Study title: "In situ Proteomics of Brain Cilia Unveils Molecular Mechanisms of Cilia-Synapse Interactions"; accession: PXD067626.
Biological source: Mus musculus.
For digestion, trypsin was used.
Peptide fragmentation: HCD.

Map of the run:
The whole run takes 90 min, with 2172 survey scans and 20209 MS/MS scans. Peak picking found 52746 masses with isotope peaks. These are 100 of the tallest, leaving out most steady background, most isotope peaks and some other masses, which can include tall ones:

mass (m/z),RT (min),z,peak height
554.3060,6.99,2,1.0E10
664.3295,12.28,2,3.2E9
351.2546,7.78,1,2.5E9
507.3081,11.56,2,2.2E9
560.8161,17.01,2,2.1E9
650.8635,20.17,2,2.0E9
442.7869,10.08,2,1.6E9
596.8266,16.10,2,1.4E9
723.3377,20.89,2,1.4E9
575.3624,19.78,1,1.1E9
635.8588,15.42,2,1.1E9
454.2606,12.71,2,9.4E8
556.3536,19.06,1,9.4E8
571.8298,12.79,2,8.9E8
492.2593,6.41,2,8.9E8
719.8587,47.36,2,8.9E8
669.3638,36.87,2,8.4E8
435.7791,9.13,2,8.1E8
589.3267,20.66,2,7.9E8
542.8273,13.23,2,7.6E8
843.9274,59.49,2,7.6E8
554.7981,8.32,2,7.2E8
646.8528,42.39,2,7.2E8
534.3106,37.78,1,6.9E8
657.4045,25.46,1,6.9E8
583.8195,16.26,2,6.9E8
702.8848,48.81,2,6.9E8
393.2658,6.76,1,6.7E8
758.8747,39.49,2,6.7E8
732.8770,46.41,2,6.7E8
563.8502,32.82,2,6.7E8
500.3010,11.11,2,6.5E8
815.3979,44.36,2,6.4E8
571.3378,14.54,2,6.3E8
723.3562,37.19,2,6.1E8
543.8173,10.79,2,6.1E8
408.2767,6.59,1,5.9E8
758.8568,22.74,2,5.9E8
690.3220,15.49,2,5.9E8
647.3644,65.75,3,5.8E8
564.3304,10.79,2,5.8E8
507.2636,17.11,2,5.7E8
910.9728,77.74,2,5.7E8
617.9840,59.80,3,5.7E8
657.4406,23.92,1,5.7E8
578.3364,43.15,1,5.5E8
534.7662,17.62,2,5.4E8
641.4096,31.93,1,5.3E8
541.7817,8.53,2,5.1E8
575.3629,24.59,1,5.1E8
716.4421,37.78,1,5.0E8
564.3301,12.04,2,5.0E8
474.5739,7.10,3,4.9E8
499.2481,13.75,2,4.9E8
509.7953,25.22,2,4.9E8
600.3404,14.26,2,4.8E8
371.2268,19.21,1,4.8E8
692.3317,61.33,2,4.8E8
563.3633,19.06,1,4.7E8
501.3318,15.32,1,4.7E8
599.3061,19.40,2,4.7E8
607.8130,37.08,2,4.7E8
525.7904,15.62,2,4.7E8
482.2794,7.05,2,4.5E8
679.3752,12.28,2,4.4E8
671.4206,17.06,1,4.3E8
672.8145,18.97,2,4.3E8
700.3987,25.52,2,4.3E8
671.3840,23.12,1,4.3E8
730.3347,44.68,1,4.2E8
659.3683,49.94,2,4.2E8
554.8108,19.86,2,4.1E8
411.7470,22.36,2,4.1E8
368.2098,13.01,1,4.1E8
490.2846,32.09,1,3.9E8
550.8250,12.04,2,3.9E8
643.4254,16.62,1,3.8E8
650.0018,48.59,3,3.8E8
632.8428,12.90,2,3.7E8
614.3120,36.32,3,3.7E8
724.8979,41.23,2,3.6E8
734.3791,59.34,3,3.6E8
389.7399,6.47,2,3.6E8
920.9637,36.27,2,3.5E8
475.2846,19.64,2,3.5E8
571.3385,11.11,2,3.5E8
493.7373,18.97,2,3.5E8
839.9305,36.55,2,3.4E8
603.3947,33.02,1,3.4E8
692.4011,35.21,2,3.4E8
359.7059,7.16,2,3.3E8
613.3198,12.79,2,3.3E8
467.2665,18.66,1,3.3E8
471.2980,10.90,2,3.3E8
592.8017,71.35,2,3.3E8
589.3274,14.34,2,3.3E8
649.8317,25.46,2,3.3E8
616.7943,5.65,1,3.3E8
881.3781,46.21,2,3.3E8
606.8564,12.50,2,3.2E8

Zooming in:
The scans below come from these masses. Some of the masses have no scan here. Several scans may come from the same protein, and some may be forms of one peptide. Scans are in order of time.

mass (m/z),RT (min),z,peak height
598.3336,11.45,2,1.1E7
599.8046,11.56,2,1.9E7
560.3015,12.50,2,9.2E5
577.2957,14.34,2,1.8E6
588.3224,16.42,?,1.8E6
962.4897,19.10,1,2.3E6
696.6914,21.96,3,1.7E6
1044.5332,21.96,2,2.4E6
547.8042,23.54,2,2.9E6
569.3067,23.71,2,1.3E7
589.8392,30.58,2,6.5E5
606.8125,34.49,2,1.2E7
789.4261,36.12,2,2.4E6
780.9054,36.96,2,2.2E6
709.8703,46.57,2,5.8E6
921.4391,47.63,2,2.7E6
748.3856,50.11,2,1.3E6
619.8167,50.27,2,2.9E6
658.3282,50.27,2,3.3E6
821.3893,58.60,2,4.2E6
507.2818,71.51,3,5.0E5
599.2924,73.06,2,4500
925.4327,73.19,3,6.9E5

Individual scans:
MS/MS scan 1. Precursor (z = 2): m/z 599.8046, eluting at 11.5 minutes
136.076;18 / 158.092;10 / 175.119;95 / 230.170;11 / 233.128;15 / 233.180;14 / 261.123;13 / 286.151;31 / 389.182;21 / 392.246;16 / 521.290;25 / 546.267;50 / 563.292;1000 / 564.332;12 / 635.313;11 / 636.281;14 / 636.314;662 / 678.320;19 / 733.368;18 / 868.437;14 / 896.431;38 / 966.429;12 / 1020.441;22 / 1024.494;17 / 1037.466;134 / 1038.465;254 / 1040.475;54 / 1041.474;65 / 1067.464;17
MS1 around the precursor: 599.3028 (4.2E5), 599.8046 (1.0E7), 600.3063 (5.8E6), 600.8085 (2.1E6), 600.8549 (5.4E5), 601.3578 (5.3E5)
Annotated peaks:
m/z 175.119: y_1
m/z 563.292: y_4
m/z 678.320: y_5
m/z 392.246: b_1
m/z 521.290: b_2
m/z 636.314: b_3
m/z 733.368: b_4
m/z 896.431: b_5
m/z 1024.494: b_6
m/z 158.092: y_1-NH3
m/z 286.151: y_2-NH3
m/z 546.267: y_4-NH3
m/z 868.437: a_5
m/z 233.128: internal PY-CO
m/z 261.123: internal PY
m/z 389.182: internal PYQ
m/z 136.076: Y immonium
Possible peptides:
#1 (tmtpro)-SEDPYQR - very strong
Protein: Importin-4 (Ipo4, Q8VI75)

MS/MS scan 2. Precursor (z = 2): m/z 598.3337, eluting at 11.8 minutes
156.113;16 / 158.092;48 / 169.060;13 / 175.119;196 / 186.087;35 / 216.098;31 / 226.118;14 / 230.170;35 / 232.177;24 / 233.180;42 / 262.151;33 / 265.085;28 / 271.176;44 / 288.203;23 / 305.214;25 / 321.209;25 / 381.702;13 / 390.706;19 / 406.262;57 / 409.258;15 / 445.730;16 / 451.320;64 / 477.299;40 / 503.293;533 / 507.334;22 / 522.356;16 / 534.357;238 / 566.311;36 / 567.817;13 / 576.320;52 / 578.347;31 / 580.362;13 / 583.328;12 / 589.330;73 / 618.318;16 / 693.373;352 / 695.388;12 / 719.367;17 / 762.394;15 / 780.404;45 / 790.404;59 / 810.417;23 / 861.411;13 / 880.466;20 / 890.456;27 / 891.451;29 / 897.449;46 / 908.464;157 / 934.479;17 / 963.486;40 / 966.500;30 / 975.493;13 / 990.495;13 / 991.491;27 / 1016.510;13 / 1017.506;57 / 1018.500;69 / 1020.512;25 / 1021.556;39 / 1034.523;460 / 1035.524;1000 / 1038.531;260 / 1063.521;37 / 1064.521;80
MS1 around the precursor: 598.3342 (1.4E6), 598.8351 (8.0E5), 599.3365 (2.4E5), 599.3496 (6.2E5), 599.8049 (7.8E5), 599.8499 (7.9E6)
Annotated peaks:
m/z 175.119: y_1
m/z 288.203: y_2
m/z 503.293: y_4
m/z 618.318: y_5
m/z 719.367: y_6
m/z 790.404: y_7
m/z 406.262: b_1
m/z 477.299: b_2
m/z 578.347: b_3
m/z 693.373: b_4
m/z 780.404: b_5
m/z 908.464: b_6
m/z 1021.556: b_7
m/z 158.092: y_1-NH3
m/z 271.176: y_2-NH3
m/z 762.394: b_5-H2O
m/z 890.456: b_6-H2O
m/z 880.466: a_6
m/z 589.330: parent-H2O^2
m/z 305.214: tag ion
Possible peptides:
#1 (tmtpro)-TATDSQIR - very strong
Protein: Importin-4 (Ipo4, Q8VI75)

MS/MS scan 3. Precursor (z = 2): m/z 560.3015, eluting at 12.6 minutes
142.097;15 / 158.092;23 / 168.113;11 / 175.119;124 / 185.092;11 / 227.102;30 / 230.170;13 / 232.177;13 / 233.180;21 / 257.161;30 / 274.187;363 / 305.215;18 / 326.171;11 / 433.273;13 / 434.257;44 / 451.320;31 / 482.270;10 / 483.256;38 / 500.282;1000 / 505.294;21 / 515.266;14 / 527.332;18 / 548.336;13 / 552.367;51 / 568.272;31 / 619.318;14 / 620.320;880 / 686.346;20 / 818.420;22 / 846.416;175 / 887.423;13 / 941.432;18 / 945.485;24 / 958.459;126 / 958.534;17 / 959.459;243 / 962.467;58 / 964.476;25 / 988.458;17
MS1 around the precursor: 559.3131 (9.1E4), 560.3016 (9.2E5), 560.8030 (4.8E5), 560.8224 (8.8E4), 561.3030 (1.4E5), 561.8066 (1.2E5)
Annotated peaks:
m/z 175.119: y_1
m/z 274.187: y_2
m/z 500.282: y_4
m/z 686.346: y_6
m/z 434.257: b_1
m/z 505.294: b_2
m/z 620.320: b_3
m/z 846.416: b_5
m/z 945.485: b_6
m/z 158.092: y_1-NH3
m/z 257.161: y_2-NH3
m/z 482.270: y_4-H2O
m/z 483.256: y_4-NH3
m/z 818.420: a_5
m/z 227.102: internal PE
m/z 326.171: internal PEV
m/z 305.215: tag ion
Possible peptides:
#1 (tmtpro)-EADPEVR - very strong
Protein: Importin-4 (Ipo4, Q8VI75)

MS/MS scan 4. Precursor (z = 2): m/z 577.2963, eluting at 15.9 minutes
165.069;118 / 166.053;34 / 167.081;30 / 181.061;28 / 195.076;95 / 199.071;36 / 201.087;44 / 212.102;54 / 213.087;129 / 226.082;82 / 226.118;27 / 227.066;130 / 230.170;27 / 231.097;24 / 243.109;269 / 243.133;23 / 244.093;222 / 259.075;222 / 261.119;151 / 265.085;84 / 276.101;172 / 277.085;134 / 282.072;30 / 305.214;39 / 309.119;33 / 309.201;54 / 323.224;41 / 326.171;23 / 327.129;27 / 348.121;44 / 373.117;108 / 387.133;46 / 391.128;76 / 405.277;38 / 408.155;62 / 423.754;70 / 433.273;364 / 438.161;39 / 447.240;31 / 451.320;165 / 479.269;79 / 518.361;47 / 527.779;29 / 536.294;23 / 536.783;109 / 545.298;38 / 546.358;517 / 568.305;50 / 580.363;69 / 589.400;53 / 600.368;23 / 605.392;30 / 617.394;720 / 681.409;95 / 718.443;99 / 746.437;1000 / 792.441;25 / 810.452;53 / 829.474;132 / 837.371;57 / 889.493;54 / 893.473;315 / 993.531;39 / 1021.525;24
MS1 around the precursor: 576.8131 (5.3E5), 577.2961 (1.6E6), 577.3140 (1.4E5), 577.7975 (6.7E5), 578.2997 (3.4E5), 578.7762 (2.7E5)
Annotated peaks:
m/z 261.119: y_2
m/z 408.155: y_3
m/z 433.273: b_1
m/z 546.358: b_2
m/z 617.394: b_3
m/z 746.437: b_4
m/z 893.473: b_5
m/z 1021.525: b_6
m/z 243.109: y_2-H2O
m/z 244.093: y_2-NH3
m/z 391.128: y_3-NH3
m/z 600.368: b_3-NH3
m/z 829.474: b_5-CH4SO
m/z 405.277: a_1
m/z 518.361: a_2
m/z 589.400: a_3
m/z 718.443: a_4
m/z 993.531: a_6
m/z 545.298: parent-CH4SO^2
m/z 201.087: internal AE
m/z 259.075: internal EM(ox)-H2O
m/z 276.101: internal M(ox)Q
m/z 277.085: internal EM(ox)
m/z 348.121: internal AEM(ox)
m/z 305.214: tag ion
Possible peptides:
#1 (tmtpro)-QLAEM(ox)QN - very strong
Protein: Neurexin-3 (Nrxn3, Q6P9K9)

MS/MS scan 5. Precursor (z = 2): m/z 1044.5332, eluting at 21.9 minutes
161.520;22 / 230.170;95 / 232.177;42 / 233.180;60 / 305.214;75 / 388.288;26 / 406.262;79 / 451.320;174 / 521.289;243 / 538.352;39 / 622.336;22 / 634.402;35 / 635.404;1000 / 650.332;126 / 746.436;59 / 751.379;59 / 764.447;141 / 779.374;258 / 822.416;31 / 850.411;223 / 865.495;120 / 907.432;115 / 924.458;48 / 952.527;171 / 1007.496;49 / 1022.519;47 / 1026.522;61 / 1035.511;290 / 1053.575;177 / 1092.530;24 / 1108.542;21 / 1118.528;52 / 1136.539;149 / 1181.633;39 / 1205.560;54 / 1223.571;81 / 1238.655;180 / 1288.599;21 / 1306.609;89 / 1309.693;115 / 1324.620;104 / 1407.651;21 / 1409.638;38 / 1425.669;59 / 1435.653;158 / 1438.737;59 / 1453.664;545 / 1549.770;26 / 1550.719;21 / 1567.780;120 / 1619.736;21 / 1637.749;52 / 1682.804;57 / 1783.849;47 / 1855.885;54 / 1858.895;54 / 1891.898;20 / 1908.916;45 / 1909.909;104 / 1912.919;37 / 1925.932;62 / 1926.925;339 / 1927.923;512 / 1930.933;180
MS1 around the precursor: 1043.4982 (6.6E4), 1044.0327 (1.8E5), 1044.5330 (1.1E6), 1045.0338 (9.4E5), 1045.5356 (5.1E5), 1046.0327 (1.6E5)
Annotated peaks:
m/z 451.320: y_1
m/z 538.352: y_2
m/z 635.404: y_3
m/z 764.447: y_4
m/z 865.495: y_5
m/z 952.527: y_6
m/z 1053.575: y_7
m/z 1181.633: y_8
m/z 1238.655: y_9
m/z 1309.693: y_10
m/z 1438.737: y_11
m/z 1567.780: y_12
m/z 1682.804: y_13
m/z 406.262: b_1
m/z 521.289: b_2
m/z 650.332: b_3
m/z 779.374: b_4
m/z 850.411: b_5
m/z 907.432: b_6
m/z 1136.539: b_8
m/z 1223.571: b_9
m/z 1324.620: b_10
m/z 1453.664: b_11
m/z 1550.719: b_12
m/z 1637.749: b_13
m/z 746.436: y_4-H2O
m/z 1549.770: y_12-H2O
m/z 1118.528: b_8-H2O
m/z 1205.560: b_9-H2O
m/z 1306.609: b_10-H2O
m/z 1435.653: b_11-H2O
m/z 1619.736: b_13-H2O
m/z 622.336: a_3
m/z 751.379: a_4
m/z 822.416: a_5
m/z 1108.542: a_8
m/z 1425.669: a_11
m/z 305.214: tag ion
Possible peptides:
#1 (tmtpro)-TDEEAGQTSTEPSK(tmtpro) - very strong
Protein: Protein zer-1 homolog (Zer1, Q80ZJ6)

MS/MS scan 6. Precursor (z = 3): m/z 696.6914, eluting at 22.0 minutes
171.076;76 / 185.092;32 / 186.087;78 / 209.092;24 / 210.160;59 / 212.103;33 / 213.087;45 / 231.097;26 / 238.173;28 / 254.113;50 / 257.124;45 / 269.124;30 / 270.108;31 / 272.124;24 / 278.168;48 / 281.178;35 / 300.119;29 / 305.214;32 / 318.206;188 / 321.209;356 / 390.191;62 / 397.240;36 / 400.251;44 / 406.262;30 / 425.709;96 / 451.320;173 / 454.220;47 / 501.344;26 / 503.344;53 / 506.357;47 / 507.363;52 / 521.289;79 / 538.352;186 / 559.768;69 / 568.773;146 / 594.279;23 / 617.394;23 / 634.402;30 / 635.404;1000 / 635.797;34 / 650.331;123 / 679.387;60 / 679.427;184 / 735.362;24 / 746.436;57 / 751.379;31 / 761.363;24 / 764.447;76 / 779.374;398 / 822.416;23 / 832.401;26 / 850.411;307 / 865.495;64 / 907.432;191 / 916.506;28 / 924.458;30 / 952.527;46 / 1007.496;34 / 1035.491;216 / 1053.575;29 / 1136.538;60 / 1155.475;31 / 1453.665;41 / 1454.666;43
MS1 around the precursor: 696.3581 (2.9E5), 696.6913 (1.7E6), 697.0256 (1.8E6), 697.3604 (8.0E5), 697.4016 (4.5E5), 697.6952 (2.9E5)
Same neutral mass as scan 5, at another charge and at about the same time. Recurring here: scan 5's b_11, y_1, y_2, y_3, y_4, y_5, y_6 and y_7.
Annotated peaks:
m/z 451.320: y_1
m/z 538.352: y_2
m/z 635.404: y_3
m/z 318.206: y_3^2
m/z 764.447: y_4
m/z 865.495: y_5
m/z 952.527: y_6
m/z 1053.575: y_7
m/z 406.262: b_1
m/z 521.289: b_2
m/z 650.331: b_3
m/z 779.374: b_4
m/z 850.411: b_5
m/z 907.432: b_6
m/z 1035.491: b_7
m/z 1136.538: b_8
m/z 1453.665: b_11
m/z 617.394: y_3-H2O
m/z 746.436: y_4-H2O
m/z 761.363: b_4-H2O
m/z 832.401: b_5-H2O
m/z 751.379: a_4
m/z 822.416: a_5
m/z 1007.496: a_7
m/z 185.092: internal PS
m/z 186.087: internal GQ
m/z 213.087: internal TE-H2O
m/z 231.097: internal TE
m/z 257.124: internal AGQ
m/z 305.214: tag ion
m/z 1454.666: b_11 13C
Possible peptides:
#1 (tmtpro)-TDEEAGQTSTEPSK(tmtpro) - very strong
Protein: Protein zer-1 homolog (Zer1, Q80ZJ6)

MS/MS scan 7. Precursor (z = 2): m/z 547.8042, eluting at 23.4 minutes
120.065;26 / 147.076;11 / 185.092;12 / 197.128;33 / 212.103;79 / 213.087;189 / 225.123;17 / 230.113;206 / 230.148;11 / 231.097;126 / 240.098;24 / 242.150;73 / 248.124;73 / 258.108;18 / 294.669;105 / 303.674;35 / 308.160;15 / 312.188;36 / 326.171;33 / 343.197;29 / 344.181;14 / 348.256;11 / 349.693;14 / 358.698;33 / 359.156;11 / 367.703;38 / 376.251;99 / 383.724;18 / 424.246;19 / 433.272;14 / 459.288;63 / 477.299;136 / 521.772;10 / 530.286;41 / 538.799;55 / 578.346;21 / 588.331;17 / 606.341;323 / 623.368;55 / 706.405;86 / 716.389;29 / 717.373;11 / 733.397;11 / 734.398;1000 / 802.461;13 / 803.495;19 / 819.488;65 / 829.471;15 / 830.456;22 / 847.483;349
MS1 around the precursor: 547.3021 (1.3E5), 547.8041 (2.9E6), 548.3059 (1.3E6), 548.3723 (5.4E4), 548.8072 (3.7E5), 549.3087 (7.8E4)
Annotated peaks:
m/z 120.065: y_1
m/z 248.124: y_2
m/z 376.251: b_1
m/z 477.299: b_2
m/z 606.341: b_3
m/z 734.398: b_4
m/z 847.483: b_5
m/z 230.113: y_2-H2O
m/z 231.097: y_2-NH3
m/z 343.197: y_3-H2O
m/z 344.181: y_3-NH3
m/z 459.288: b_2-H2O
m/z 588.331: b_3-H2O
m/z 716.389: b_4-H2O
m/z 717.373: b_4-NH3
m/z 829.471: b_5-H2O
m/z 830.456: b_5-NH3
m/z 348.256: a_1
m/z 578.346: a_3
m/z 706.405: a_4
m/z 819.488: a_5
m/z 538.799: parent-H2O^2
m/z 240.098: internal EQ-H2O
m/z 242.150: internal QL
m/z 258.108: internal EQ
m/z 359.156: internal TEQ
Possible peptides:
#1 (tmtpro)-ATEQLQT - very strong
Protein: Importin-4 (Ipo4, Q8VI75) (or a close relative)

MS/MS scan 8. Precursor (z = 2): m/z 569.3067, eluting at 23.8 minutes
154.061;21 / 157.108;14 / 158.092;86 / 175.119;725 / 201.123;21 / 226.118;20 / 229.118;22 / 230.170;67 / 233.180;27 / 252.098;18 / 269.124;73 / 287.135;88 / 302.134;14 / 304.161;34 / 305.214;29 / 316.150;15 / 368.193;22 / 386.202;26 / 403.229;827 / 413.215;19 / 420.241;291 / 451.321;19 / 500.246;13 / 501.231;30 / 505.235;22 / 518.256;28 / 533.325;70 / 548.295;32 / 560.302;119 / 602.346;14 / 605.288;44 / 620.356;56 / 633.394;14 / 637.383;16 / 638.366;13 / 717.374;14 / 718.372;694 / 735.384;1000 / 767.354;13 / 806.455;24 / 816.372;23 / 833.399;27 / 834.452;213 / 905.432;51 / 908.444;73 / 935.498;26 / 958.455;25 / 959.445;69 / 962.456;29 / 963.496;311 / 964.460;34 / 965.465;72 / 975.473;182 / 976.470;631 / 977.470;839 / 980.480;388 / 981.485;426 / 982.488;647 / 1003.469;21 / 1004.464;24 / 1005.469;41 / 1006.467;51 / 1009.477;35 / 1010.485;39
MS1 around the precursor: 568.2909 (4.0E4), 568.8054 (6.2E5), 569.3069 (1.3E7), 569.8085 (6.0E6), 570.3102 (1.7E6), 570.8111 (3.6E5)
Annotated peaks:
m/z 175.119: y_1
m/z 304.161: y_2
m/z 403.229: y_3
m/z 518.256: y_4
m/z 605.288: y_5
m/z 718.372: y_6
m/z 420.241: b_1
m/z 533.325: b_2
m/z 620.356: b_3
m/z 735.384: b_4
m/z 834.452: b_5
m/z 963.496: b_6
m/z 157.108: y_1-H2O
m/z 158.092: y_1-NH3
m/z 287.135: y_2-NH3
m/z 386.202: y_3-NH3
m/z 500.246: y_4-H2O
m/z 501.231: y_4-NH3
m/z 602.346: b_3-H2O
m/z 717.374: b_4-H2O
m/z 806.455: a_5
m/z 935.498: a_6
m/z 560.302: parent-H2O^2
m/z 201.123: internal IS
m/z 229.118: internal VE
m/z 302.134: internal SDV
m/z 316.150: internal ISD
m/z 305.214: tag ion
Possible peptides:
#1 (tmtpro)-DISDVER - very strong
Protein: Inorganic pyrophosphatase (Ppa1, Q9D819)

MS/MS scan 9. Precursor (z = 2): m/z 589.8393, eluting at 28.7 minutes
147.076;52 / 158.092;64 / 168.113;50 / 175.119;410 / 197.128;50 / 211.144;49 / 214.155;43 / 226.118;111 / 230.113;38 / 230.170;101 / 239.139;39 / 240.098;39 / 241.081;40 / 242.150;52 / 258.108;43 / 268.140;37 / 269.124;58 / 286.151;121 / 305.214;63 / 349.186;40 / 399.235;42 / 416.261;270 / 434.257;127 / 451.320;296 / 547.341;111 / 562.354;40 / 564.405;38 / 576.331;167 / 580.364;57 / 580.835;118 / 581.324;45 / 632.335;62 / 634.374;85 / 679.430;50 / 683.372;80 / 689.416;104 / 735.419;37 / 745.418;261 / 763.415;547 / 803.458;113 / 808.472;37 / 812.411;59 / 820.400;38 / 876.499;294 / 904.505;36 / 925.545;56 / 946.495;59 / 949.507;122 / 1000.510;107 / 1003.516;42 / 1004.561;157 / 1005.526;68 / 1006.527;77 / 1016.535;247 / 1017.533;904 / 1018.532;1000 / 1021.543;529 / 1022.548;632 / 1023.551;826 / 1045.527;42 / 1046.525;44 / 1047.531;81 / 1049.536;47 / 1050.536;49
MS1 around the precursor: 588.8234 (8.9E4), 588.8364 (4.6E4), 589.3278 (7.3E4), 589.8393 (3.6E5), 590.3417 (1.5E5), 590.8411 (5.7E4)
Annotated peaks:
m/z 175.119: y_1
m/z 416.261: y_3
m/z 632.335: y_5
m/z 745.418: y_6
m/z 434.257: b_1
m/z 547.341: b_2
m/z 634.374: b_3
m/z 763.415: b_4
m/z 876.499: b_5
m/z 1004.561: b_6
m/z 158.092: y_1-NH3
m/z 286.151: y_2-NH3
m/z 399.235: y_3-NH3
m/z 735.419: a_4
m/z 580.835: parent-H2O^2
m/z 581.324: parent-NH3^2
m/z 305.214: tag ion
Possible peptides:
#1 (tmtpro)-EISEIQR - very strong
Protein: Ubiquitin carboxyl-terminal hydrolase MINDY-2 (Mindy2, Q6PDI6)

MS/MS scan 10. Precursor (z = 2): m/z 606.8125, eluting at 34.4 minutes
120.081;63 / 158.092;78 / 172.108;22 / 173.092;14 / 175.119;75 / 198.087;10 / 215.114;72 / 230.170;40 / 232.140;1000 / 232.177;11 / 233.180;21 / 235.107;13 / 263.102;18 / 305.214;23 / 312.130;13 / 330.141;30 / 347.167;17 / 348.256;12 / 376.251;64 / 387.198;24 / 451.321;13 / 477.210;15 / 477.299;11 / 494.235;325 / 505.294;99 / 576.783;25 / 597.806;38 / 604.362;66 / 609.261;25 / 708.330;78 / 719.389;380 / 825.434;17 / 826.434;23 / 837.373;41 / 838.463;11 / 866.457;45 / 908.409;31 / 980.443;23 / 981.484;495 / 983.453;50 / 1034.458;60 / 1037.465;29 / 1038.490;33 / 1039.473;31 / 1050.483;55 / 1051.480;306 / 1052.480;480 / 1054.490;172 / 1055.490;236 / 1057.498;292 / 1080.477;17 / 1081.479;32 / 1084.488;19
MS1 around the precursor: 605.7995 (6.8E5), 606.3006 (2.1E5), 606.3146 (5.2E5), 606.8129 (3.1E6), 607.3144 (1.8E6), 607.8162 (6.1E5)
Annotated peaks:
m/z 175.119: y_1
m/z 232.140: y_2
m/z 347.167: y_3
m/z 494.235: y_4
m/z 609.261: y_5
m/z 708.330: y_6
m/z 837.373: y_7
m/z 376.251: b_1
m/z 505.294: b_2
m/z 604.362: b_3
m/z 719.389: b_4
m/z 866.457: b_5
m/z 981.484: b_6
m/z 158.092: y_1-NH3
m/z 215.114: y_2-NH3
m/z 330.141: y_3-NH3
m/z 477.210: y_4-NH3
m/z 348.256: a_1
m/z 477.299: a_2
m/z 838.463: a_5
m/z 597.806: parent-H2O^2
m/z 235.107: internal DF-CO
m/z 263.102: internal DF
m/z 120.081: F immonium
m/z 305.214: tag ion
Possible peptides:
#1 (tmtpro)-AEVDFDGR - very strong
Protein: Proton-coupled zinc antiporter SLC30A9, mitochondrial (Slc30a9, Q5IRJ6)

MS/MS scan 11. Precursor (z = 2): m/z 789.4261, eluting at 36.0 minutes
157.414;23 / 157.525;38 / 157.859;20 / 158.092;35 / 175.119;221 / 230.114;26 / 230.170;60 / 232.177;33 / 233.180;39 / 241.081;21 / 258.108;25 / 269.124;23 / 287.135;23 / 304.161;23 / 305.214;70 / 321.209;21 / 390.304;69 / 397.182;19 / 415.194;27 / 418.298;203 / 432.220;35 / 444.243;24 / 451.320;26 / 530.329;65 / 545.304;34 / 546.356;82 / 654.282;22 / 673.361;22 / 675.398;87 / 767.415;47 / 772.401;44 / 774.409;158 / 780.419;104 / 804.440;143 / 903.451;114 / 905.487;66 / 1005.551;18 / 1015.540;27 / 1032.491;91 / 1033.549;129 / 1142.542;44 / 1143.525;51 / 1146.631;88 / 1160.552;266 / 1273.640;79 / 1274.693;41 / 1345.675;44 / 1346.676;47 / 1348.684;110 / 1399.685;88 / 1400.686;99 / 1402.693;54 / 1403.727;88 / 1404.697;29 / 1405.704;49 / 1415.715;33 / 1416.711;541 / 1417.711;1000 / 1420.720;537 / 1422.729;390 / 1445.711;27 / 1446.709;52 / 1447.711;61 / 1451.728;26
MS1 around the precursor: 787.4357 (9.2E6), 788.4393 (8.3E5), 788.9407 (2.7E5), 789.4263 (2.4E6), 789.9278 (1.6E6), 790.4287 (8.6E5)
Annotated peaks:
m/z 175.119: y_1
m/z 304.161: y_2
m/z 432.220: y_3
m/z 545.304: y_4
m/z 673.361: y_5
m/z 774.409: y_6
m/z 903.451: y_7
m/z 1032.491: y_8
m/z 1160.552: y_9
m/z 418.298: b_1
m/z 546.356: b_2
m/z 675.398: b_3
m/z 804.440: b_4
m/z 905.487: b_5
m/z 1033.549: b_6
m/z 1146.631: b_7
m/z 1274.693: b_8
m/z 1403.727: b_9
m/z 158.092: y_1-NH3
m/z 287.135: y_2-NH3
m/z 415.194: y_3-NH3
m/z 1142.542: y_9-H2O
m/z 1143.525: y_9-NH3
m/z 1015.540: b_6-H2O
m/z 390.304: a_1
m/z 1005.551: a_6
m/z 780.419: parent-H2O^2
m/z 305.214: tag ion
Possible peptides:
#1 (tmtpro)-LQEETQLQER - very strong
Protein: Transmembrane and coiled-coil domain-containing protein 6 (Tmco6, Q8BQX5)

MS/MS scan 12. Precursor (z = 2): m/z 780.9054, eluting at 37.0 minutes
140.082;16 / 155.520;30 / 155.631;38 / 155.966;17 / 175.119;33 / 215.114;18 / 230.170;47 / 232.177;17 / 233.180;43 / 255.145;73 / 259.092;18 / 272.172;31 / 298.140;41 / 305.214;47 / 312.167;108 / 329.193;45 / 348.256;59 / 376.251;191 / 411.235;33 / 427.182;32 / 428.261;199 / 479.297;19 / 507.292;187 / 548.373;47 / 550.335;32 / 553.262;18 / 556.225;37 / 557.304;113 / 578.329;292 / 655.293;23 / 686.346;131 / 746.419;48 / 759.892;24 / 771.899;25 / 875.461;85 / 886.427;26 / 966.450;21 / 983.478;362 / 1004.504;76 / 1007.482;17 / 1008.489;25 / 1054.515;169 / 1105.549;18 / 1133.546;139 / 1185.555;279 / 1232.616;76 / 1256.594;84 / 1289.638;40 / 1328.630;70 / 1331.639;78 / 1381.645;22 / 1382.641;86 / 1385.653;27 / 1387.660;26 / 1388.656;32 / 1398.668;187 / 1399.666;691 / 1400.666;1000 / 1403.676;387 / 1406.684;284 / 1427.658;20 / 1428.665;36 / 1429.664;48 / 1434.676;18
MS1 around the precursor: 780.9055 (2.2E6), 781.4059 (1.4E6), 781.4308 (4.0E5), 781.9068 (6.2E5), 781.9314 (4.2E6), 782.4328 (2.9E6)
Annotated peaks:
m/z 175.119: y_1
m/z 272.172: y_2
m/z 329.193: y_3
m/z 428.261: y_4
m/z 557.304: y_5
m/z 686.346: y_6
m/z 886.427: y_8
m/z 983.478: y_9
m/z 1054.515: y_10
m/z 1185.555: y_11
m/z 376.251: b_1
m/z 507.292: b_2
m/z 578.329: b_3
m/z 746.419: b_5
m/z 875.461: b_6
m/z 1004.504: b_7
m/z 1133.546: b_8
m/z 1232.616: b_9
m/z 1289.638: b_10
m/z 255.145: y_2-NH3
m/z 312.167: y_3-NH3
m/z 411.235: y_4-NH3
m/z 966.450: y_9-NH3
m/z 348.256: a_1
m/z 479.297: a_2
m/z 550.335: a_3
m/z 1105.549: a_8
m/z 771.899: parent-H2O^2
m/z 259.092: internal EE
m/z 298.140: internal PAE
m/z 427.182: internal PAEE
m/z 556.225: internal PAEEE
m/z 655.293: internal PAEEEV
m/z 305.214: tag ion
Possible peptides:
#1 (tmtpro)-AMAPAEEEVGPR - very strong
Protein: Calmodulin-regulated spectrin-associated protein 3 (Camsap3, Q80VC9)

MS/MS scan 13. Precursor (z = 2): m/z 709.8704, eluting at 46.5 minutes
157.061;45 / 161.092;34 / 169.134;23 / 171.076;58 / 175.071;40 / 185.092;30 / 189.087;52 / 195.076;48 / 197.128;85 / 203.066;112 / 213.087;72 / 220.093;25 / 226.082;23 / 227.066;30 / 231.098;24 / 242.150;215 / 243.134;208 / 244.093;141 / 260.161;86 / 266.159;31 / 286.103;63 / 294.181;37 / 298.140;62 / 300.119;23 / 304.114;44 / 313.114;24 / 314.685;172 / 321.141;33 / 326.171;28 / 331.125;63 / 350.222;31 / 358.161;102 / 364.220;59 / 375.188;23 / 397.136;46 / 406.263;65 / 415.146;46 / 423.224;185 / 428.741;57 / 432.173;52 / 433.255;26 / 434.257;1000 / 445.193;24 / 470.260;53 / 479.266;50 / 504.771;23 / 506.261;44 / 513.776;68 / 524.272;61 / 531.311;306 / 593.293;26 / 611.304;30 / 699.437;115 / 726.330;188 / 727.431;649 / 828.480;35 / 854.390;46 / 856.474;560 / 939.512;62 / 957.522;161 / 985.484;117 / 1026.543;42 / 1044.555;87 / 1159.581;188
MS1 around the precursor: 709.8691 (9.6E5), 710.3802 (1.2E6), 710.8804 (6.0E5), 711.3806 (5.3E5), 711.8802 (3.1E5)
Annotated peaks:
m/z 260.161: y_2
m/z 375.188: y_3
m/z 985.484: y_9
m/z 434.257: b_1
m/z 531.311: b_2
m/z 727.431: b_4
m/z 856.474: b_5
m/z 957.522: b_6
m/z 1044.555: b_7
m/z 1159.581: b_8
m/z 242.150: y_2-H2O
m/z 243.134: y_2-NH3
m/z 358.161: y_3-NH3
m/z 445.193: y_4-NH3
m/z 939.512: b_6-H2O
m/z 1026.543: b_7-H2O
m/z 406.263: a_1
m/z 699.437: a_4
m/z 828.480: a_5
m/z 161.092: internal TS-CO
m/z 169.134: internal PV-CO
m/z 171.076: internal TS-H2O
m/z 175.071: internal SD-CO
m/z 189.087: internal TS
m/z 197.128: internal PV
m/z 203.066: internal SD
m/z 213.087: internal ET-H2O
m/z 231.098: internal ET
m/z 244.093: internal DQ
m/z 286.103: internal TSD-H2O
m/z 294.181: internal PPV
m/z 304.114: internal TSD
m/z 313.114: internal SDQ-H2O
m/z 326.171: internal PVE
m/z 331.125: internal SDQ
m/z 423.224: internal PPVE
m/z 432.173: internal TSDQ
m/z 524.272: internal PPVET
m/z 611.304: internal PPVETS
Possible peptides:
#1 (tmtpro)-EPPVETSDQL - very strong
Protein: Testis-expressed protein 2 (Tex2, Q6ZPJ0)

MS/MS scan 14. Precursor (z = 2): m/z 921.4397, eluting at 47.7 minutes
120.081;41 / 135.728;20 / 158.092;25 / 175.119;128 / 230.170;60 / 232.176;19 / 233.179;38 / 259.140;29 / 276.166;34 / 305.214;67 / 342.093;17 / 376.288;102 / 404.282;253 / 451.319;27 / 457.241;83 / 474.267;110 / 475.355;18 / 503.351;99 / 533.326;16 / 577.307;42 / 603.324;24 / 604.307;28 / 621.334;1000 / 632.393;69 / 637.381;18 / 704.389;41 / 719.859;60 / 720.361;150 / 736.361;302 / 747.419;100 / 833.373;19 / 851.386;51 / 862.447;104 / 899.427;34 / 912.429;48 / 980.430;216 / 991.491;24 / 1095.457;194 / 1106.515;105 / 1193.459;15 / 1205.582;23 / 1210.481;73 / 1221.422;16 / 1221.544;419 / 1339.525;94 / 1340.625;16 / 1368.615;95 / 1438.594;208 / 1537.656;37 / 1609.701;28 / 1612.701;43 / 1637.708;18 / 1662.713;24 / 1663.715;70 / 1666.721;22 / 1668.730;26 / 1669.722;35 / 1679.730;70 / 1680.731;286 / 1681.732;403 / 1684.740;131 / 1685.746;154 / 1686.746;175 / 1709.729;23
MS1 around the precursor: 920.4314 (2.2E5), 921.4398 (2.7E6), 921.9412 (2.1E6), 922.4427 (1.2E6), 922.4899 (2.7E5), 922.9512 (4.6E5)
Annotated peaks:
m/z 175.119: y_1
m/z 276.166: y_2
m/z 474.267: y_4
m/z 621.334: y_5
m/z 736.361: y_6
m/z 851.386: y_7
m/z 980.430: y_8
m/z 1095.457: y_9
m/z 1210.481: y_10
m/z 1339.525: y_11
m/z 1438.594: y_12
m/z 404.282: b_1
m/z 503.351: b_2
m/z 632.393: b_3
m/z 747.419: b_4
m/z 862.447: b_5
m/z 991.491: b_6
m/z 1106.515: b_7
m/z 1221.544: b_8
m/z 1368.615: b_9
m/z 158.092: y_1-NH3
m/z 259.140: y_2-NH3
m/z 457.241: y_4-NH3
m/z 603.324: y_5-H2O
m/z 604.307: y_5-NH3
m/z 833.373: y_7-H2O
m/z 1193.459: y_10-NH3
m/z 376.288: a_1
m/z 475.355: a_2
m/z 912.429: parent-H2O^2
m/z 120.081: F immonium
m/z 305.214: tag ion
Possible peptides:
#1 (tmtpro)-VVEDDEDDFPTTR - very strong
Protein: Ceramide transfer protein (Cert1, Q9EQG9)

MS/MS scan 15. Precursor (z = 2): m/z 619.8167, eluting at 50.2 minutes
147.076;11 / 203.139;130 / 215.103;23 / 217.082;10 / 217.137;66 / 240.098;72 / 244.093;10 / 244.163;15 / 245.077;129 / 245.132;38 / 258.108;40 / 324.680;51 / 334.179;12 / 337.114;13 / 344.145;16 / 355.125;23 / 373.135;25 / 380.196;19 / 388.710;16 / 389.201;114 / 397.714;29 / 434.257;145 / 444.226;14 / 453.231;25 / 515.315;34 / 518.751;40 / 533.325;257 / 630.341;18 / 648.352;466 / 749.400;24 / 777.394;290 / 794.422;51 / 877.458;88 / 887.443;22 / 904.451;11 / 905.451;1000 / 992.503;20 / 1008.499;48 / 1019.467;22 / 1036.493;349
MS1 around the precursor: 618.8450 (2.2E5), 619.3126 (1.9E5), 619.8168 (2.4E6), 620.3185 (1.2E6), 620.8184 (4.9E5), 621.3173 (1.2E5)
Annotated peaks:
m/z 203.139: y_2
m/z 334.179: y_3
m/z 434.257: b_1
m/z 533.325: b_2
m/z 648.352: b_3
m/z 777.394: b_4
m/z 905.451: b_5
m/z 1036.493: b_6
m/z 444.226: y_4-H2O
m/z 515.315: b_2-H2O
m/z 630.341: b_3-H2O
m/z 887.443: b_5-H2O
m/z 1019.467: b_6-NH3
m/z 749.400: a_4
m/z 877.458: a_5
m/z 1008.499: a_6
m/z 215.103: internal VD
m/z 217.082: internal DE-CO
m/z 217.137: internal ML-CO
m/z 240.098: internal EQ-H2O
m/z 245.077: internal DE
m/z 245.132: internal ML
m/z 258.108: internal EQ
m/z 344.145: internal VDE
m/z 355.125: internal DEQ-H2O
m/z 373.135: internal DEQ
Possible peptides:
#1 (tmtpro)-EVDEQMLA - very strong
Protein: Tubulin beta-3 chain (Tubb3, Q9ERD7) (or a close relative)

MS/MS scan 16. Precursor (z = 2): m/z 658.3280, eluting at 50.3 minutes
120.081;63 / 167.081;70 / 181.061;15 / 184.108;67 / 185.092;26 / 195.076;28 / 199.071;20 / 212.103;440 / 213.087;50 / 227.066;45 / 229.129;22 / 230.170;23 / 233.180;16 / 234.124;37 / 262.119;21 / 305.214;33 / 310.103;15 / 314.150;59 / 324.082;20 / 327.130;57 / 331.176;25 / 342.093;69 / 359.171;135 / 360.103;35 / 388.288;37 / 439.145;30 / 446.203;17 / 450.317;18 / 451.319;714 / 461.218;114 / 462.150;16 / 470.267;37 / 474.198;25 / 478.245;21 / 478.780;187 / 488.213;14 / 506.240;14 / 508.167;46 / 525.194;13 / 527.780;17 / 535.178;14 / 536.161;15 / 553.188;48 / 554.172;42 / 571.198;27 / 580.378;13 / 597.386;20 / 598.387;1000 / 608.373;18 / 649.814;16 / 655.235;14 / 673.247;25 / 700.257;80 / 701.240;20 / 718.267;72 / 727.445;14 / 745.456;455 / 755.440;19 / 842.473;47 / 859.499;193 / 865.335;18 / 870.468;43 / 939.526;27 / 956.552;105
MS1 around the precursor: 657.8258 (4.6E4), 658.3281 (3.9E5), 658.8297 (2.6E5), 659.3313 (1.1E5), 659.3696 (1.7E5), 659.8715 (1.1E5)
Annotated peaks:
m/z 451.319: y_1
m/z 598.387: y_2
m/z 745.456: y_3
m/z 859.499: y_4
m/z 956.552: y_5
m/z 478.780: y_5^2
m/z 360.103: b_3
m/z 571.198: b_5
m/z 718.267: b_6
m/z 865.335: b_7
m/z 580.378: y_2-H2O
m/z 727.445: y_3-H2O
m/z 842.473: y_4-NH3
m/z 939.526: y_5-NH3
m/z 470.267: y_5-NH3^2
m/z 527.780: y_6-NH3^2
m/z 227.066: b_2-H2O
m/z 342.093: b_3-H2O
m/z 439.145: b_4-H2O
m/z 553.188: b_5-H2O
m/z 554.172: b_5-NH3
m/z 700.257: b_6-H2O
m/z 701.240: b_6-NH3
m/z 649.814: parent-NH3^2
m/z 184.108: internal PN-CO
m/z 185.092: internal DP-CO
m/z 212.103: internal PN
m/z 213.087: internal DP
m/z 234.124: internal NF-CO
m/z 262.119: internal NF
m/z 327.130: internal DPN
m/z 359.171: internal PNF
m/z 474.198: internal DPNF
m/z 506.240: internal PNFF
m/z 120.081: F immonium
m/z 305.214: tag ion
Possible peptides:
#1 EDDPNFFK(tmtpro) - very strong
Protein: Glutamate dehydrogenase 1, mitochondrial (Glud1, P26443)

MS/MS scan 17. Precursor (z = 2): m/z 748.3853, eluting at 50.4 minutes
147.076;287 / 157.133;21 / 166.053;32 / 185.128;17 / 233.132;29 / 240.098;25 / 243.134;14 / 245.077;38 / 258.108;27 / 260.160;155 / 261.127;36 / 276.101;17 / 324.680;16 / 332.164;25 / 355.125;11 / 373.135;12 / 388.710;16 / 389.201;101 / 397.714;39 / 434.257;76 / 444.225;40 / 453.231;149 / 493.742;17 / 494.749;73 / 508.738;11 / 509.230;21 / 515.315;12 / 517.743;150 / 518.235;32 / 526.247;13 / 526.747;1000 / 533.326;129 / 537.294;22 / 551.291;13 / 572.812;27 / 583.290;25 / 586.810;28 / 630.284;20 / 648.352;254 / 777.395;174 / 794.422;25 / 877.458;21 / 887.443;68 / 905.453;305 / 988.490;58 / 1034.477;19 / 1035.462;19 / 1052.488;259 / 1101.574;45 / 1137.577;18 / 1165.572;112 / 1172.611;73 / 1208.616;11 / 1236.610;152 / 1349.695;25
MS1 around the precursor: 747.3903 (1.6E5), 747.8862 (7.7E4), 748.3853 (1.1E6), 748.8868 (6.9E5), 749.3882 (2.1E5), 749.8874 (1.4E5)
Relative to scan 15, this peptide measures about 257.14 Da heavier. Shared peaks include scan 15's b_1, b_2, b_3, b_4 and b_5.
Annotated peaks:
m/z 147.076: y_1
m/z 260.160: y_2
m/z 434.257: b_1
m/z 533.326: b_2
m/z 648.352: b_3
m/z 777.395: b_4
m/z 905.453: b_5
m/z 1052.488: b_6
m/z 1165.572: b_7
m/z 1236.610: b_8
m/z 1349.695: b_9
m/z 243.134: y_2-NH3
m/z 515.315: b_2-H2O
m/z 887.443: b_5-H2O
m/z 988.490: b_6-CH4SO
m/z 1034.477: b_6-H2O
m/z 1035.462: b_6-NH3
m/z 1101.574: b_7-CH4SO
m/z 1172.611: b_8-CH4SO
m/z 877.458: a_5
m/z 1137.577: a_7
m/z 1208.616: a_8
m/z 157.133: internal LA-CO
m/z 185.128: internal LA
m/z 233.132: internal M(ox)L-CO
m/z 240.098: internal EQ-H2O
m/z 245.077: internal DE
m/z 258.108: internal EQ
m/z 261.127: internal M(ox)L
m/z 276.101: internal QM(ox)
m/z 332.164: internal M(ox)LA
m/z 355.125: internal DEQ-H2O
m/z 373.135: internal DEQ
Possible peptides:
#1 (tmtpro)-EVDEQM(ox)LAIQ - very strong
Protein: Tubulin beta-3 chain (Tubb3, Q9ERD7) (or a close relative)

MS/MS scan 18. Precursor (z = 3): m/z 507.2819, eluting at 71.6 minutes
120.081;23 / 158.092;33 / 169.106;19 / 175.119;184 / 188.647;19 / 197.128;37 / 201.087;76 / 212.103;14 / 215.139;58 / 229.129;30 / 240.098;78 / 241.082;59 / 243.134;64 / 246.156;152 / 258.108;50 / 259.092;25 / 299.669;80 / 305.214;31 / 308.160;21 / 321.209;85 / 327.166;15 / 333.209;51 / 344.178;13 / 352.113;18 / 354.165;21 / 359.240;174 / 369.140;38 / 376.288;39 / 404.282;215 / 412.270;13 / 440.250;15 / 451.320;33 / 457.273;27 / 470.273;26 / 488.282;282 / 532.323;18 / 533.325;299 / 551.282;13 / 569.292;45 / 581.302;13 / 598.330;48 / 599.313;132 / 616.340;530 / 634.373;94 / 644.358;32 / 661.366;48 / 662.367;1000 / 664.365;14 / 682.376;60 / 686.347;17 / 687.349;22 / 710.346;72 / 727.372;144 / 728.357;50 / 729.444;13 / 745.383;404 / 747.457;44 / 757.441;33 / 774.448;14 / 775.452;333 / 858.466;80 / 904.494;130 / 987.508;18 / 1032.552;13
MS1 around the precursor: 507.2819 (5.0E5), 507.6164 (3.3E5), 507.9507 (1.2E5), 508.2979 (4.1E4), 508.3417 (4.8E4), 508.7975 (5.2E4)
Annotated peaks:
m/z 175.119: y_1
m/z 246.156: y_2
m/z 359.240: y_3
m/z 488.282: y_4
m/z 616.340: y_5
m/z 745.383: y_6
m/z 858.466: y_7
m/z 987.508: y_8
m/z 404.282: b_1
m/z 533.325: b_2
m/z 662.367: b_3
m/z 775.452: b_4
m/z 904.494: b_5
m/z 1032.552: b_6
m/z 158.092: y_1-NH3
m/z 229.129: y_2-NH3
m/z 470.273: y_4-H2O
m/z 598.330: y_5-H2O
m/z 599.313: y_5-NH3
m/z 299.669: y_5-H2O^2
m/z 727.372: y_6-H2O
m/z 728.357: y_6-NH3
m/z 644.358: b_3-H2O
m/z 757.441: b_4-H2O
m/z 376.288: a_1
m/z 634.373: a_3
m/z 747.457: a_4
m/z 215.139: internal EL-CO
m/z 240.098: internal EQ-H2O
m/z 241.082: internal EE-H2O
m/z 243.134: internal EL
m/z 258.108: internal EQ
m/z 259.092: internal EE
m/z 305.214: tag ion
Possible peptides:
#1 (tmtpro)-VEELEQELAR - very strong
Protein: Ubiquitin-like modifier-activating enzyme 5 (Uba5, Q8VE47)

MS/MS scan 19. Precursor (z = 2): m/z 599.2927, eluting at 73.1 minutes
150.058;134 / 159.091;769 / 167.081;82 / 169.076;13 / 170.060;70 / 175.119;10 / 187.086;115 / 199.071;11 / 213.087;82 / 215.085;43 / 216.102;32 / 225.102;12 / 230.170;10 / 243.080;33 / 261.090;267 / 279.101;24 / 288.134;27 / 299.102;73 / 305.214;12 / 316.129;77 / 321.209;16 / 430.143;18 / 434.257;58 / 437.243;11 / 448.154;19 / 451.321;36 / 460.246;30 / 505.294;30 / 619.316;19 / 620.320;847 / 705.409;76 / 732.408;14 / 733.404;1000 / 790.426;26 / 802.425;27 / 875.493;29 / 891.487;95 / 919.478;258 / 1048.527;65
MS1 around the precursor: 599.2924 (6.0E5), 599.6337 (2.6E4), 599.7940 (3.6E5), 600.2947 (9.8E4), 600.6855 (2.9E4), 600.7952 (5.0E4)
Annotated peaks:
m/z 150.058: y_1
m/z 279.101: y_2
m/z 434.257: b_1
m/z 505.294: b_2
m/z 620.320: b_3
m/z 733.404: b_4
m/z 919.478: b_5
m/z 1048.527: b_6
m/z 261.090: y_2-H2O
m/z 705.409: a_4
m/z 891.487: a_5
m/z 288.134: internal WE-CO
m/z 316.129: internal WE
m/z 159.091: W immonium
m/z 305.214: tag ion
Possible peptides:
#1 (tmtpro)-EADIWEM - very strong
Protein: Melanoma-associated antigen E1 (Magee1, Q6PCZ4)

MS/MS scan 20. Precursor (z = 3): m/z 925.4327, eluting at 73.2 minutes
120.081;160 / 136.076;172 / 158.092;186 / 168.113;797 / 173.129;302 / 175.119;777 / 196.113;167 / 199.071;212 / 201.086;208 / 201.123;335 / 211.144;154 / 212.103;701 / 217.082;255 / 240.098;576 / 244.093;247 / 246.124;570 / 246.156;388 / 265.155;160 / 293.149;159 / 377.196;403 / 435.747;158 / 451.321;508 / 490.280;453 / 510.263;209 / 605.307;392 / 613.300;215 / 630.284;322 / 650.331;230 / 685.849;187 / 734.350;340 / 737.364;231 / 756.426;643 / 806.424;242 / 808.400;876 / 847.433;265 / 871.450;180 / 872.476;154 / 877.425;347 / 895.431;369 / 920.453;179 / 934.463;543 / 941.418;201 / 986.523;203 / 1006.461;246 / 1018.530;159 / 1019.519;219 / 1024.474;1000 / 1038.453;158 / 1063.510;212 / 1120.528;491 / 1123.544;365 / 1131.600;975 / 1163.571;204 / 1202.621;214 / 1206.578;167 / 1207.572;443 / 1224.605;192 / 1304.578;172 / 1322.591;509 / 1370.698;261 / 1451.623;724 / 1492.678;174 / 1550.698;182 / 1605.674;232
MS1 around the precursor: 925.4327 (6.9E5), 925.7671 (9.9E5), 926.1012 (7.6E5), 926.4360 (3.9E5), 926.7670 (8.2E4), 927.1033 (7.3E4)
Annotated peaks:
m/z 175.119: y_1
m/z 246.156: y_2
m/z 377.196: y_3
m/z 490.280: y_4
m/z 605.307: y_5
m/z 734.350: y_6
m/z 847.433: y_7
m/z 934.463: y_8
m/z 1063.510: y_9
m/z 1120.528: y_10
m/z 1207.572: y_11
m/z 1322.591: y_12
m/z 1451.623: y_13
m/z 1550.698: y_14
m/z 650.331: b_3
m/z 737.364: b_4
m/z 808.400: b_5
m/z 895.431: b_6
m/z 1024.474: b_7
m/z 1123.544: b_8
m/z 158.092: y_1-NH3
m/z 1304.578: y_12-H2O
m/z 877.425: b_6-H2O
m/z 1006.461: b_7-H2O
m/z 1206.578: b_9-H2O
m/z 173.129: internal VT-CO
m/z 199.071: internal SE-H2O
m/z 201.123: internal VT
m/z 217.082: internal SE
Possible peptides:
#1 (tmtpro)-TEDSASEVTVEDSGESLEDLMAR - very strong
Protein: Ubiquitin-like modifier-activating enzyme 5 (Uba5, Q8VE47)

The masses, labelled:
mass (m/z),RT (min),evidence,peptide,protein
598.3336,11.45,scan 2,(tmtpro)-TATDSQIR,Ipo4
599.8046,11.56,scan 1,(tmtpro)-SEDPYQR,Ipo4
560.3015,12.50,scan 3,(tmtpro)-EADPEVR,Ipo4
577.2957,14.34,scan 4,(tmtpro)-QLAEM(ox)QN,Nrxn3
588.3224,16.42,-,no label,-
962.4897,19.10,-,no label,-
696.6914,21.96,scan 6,(tmtpro)-TDEEAGQTSTEPSK(tmtpro),Zer1
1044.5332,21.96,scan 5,(tmtpro)-TDEEAGQTSTEPSK(tmtpro),Zer1
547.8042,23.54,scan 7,(tmtpro)-ATEQLQT,Ipo4 (or a close relative)
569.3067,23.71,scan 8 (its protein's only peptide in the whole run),(tmtpro)-DISDVER,Ppa1 (rests on one peptide)
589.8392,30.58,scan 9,(tmtpro)-EISEIQR,Mindy2
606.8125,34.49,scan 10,(tmtpro)-AEVDFDGR,Slc30a9
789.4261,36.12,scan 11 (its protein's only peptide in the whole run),(tmtpro)-LQEETQLQER,Tmco6 (rests on one peptide)
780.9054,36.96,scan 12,(tmtpro)-AMAPAEEEVGPR,Camsap3
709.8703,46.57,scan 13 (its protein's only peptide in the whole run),(tmtpro)-EPPVETSDQL,Tex2 (rests on one peptide)
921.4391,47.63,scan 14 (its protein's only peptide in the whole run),(tmtpro)-VVEDDEDDFPTTR,Cert1 (rests on one peptide)
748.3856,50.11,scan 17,(tmtpro)-EVDEQM(ox)LAIQ,Tubb3 (or a close relative)
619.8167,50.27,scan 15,(tmtpro)-EVDEQMLA,Tubb3 (or a close relative)
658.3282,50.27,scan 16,EDDPNFFK(tmtpro),Glud1
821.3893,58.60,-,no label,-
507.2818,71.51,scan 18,(tmtpro)-VEELEQELAR,Uba5
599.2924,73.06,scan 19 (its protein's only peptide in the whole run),(tmtpro)-EADIWEM,Magee1 (rests on one peptide)
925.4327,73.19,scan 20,(tmtpro)-TEDSASEVTVEDSGESLEDLMAR,Uba5

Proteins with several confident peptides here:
- Scans 1, 2, 3 and 7: 4 peptides of Importin-4 (Ipo4, Q8VI75). These scans cover residues 24-30, 47-54, 363-369 and 911-917 of its 1082 residues. 1 of the peptides could also come from a close relative.
- Scans 15 and 17: 2 peptides of Tubulin beta-3 chain (Tubb3, Q9ERD7). These scans cover residues 325-334 of its 450 residues. Each could also come from a close relative.
- Scans 18 and 20: 2 peptides of Ubiquitin-like modifier-activating enzyme 5 (Uba5, Q8VE47). These scans cover residues 12-21 and 377-399 of its 403 residues.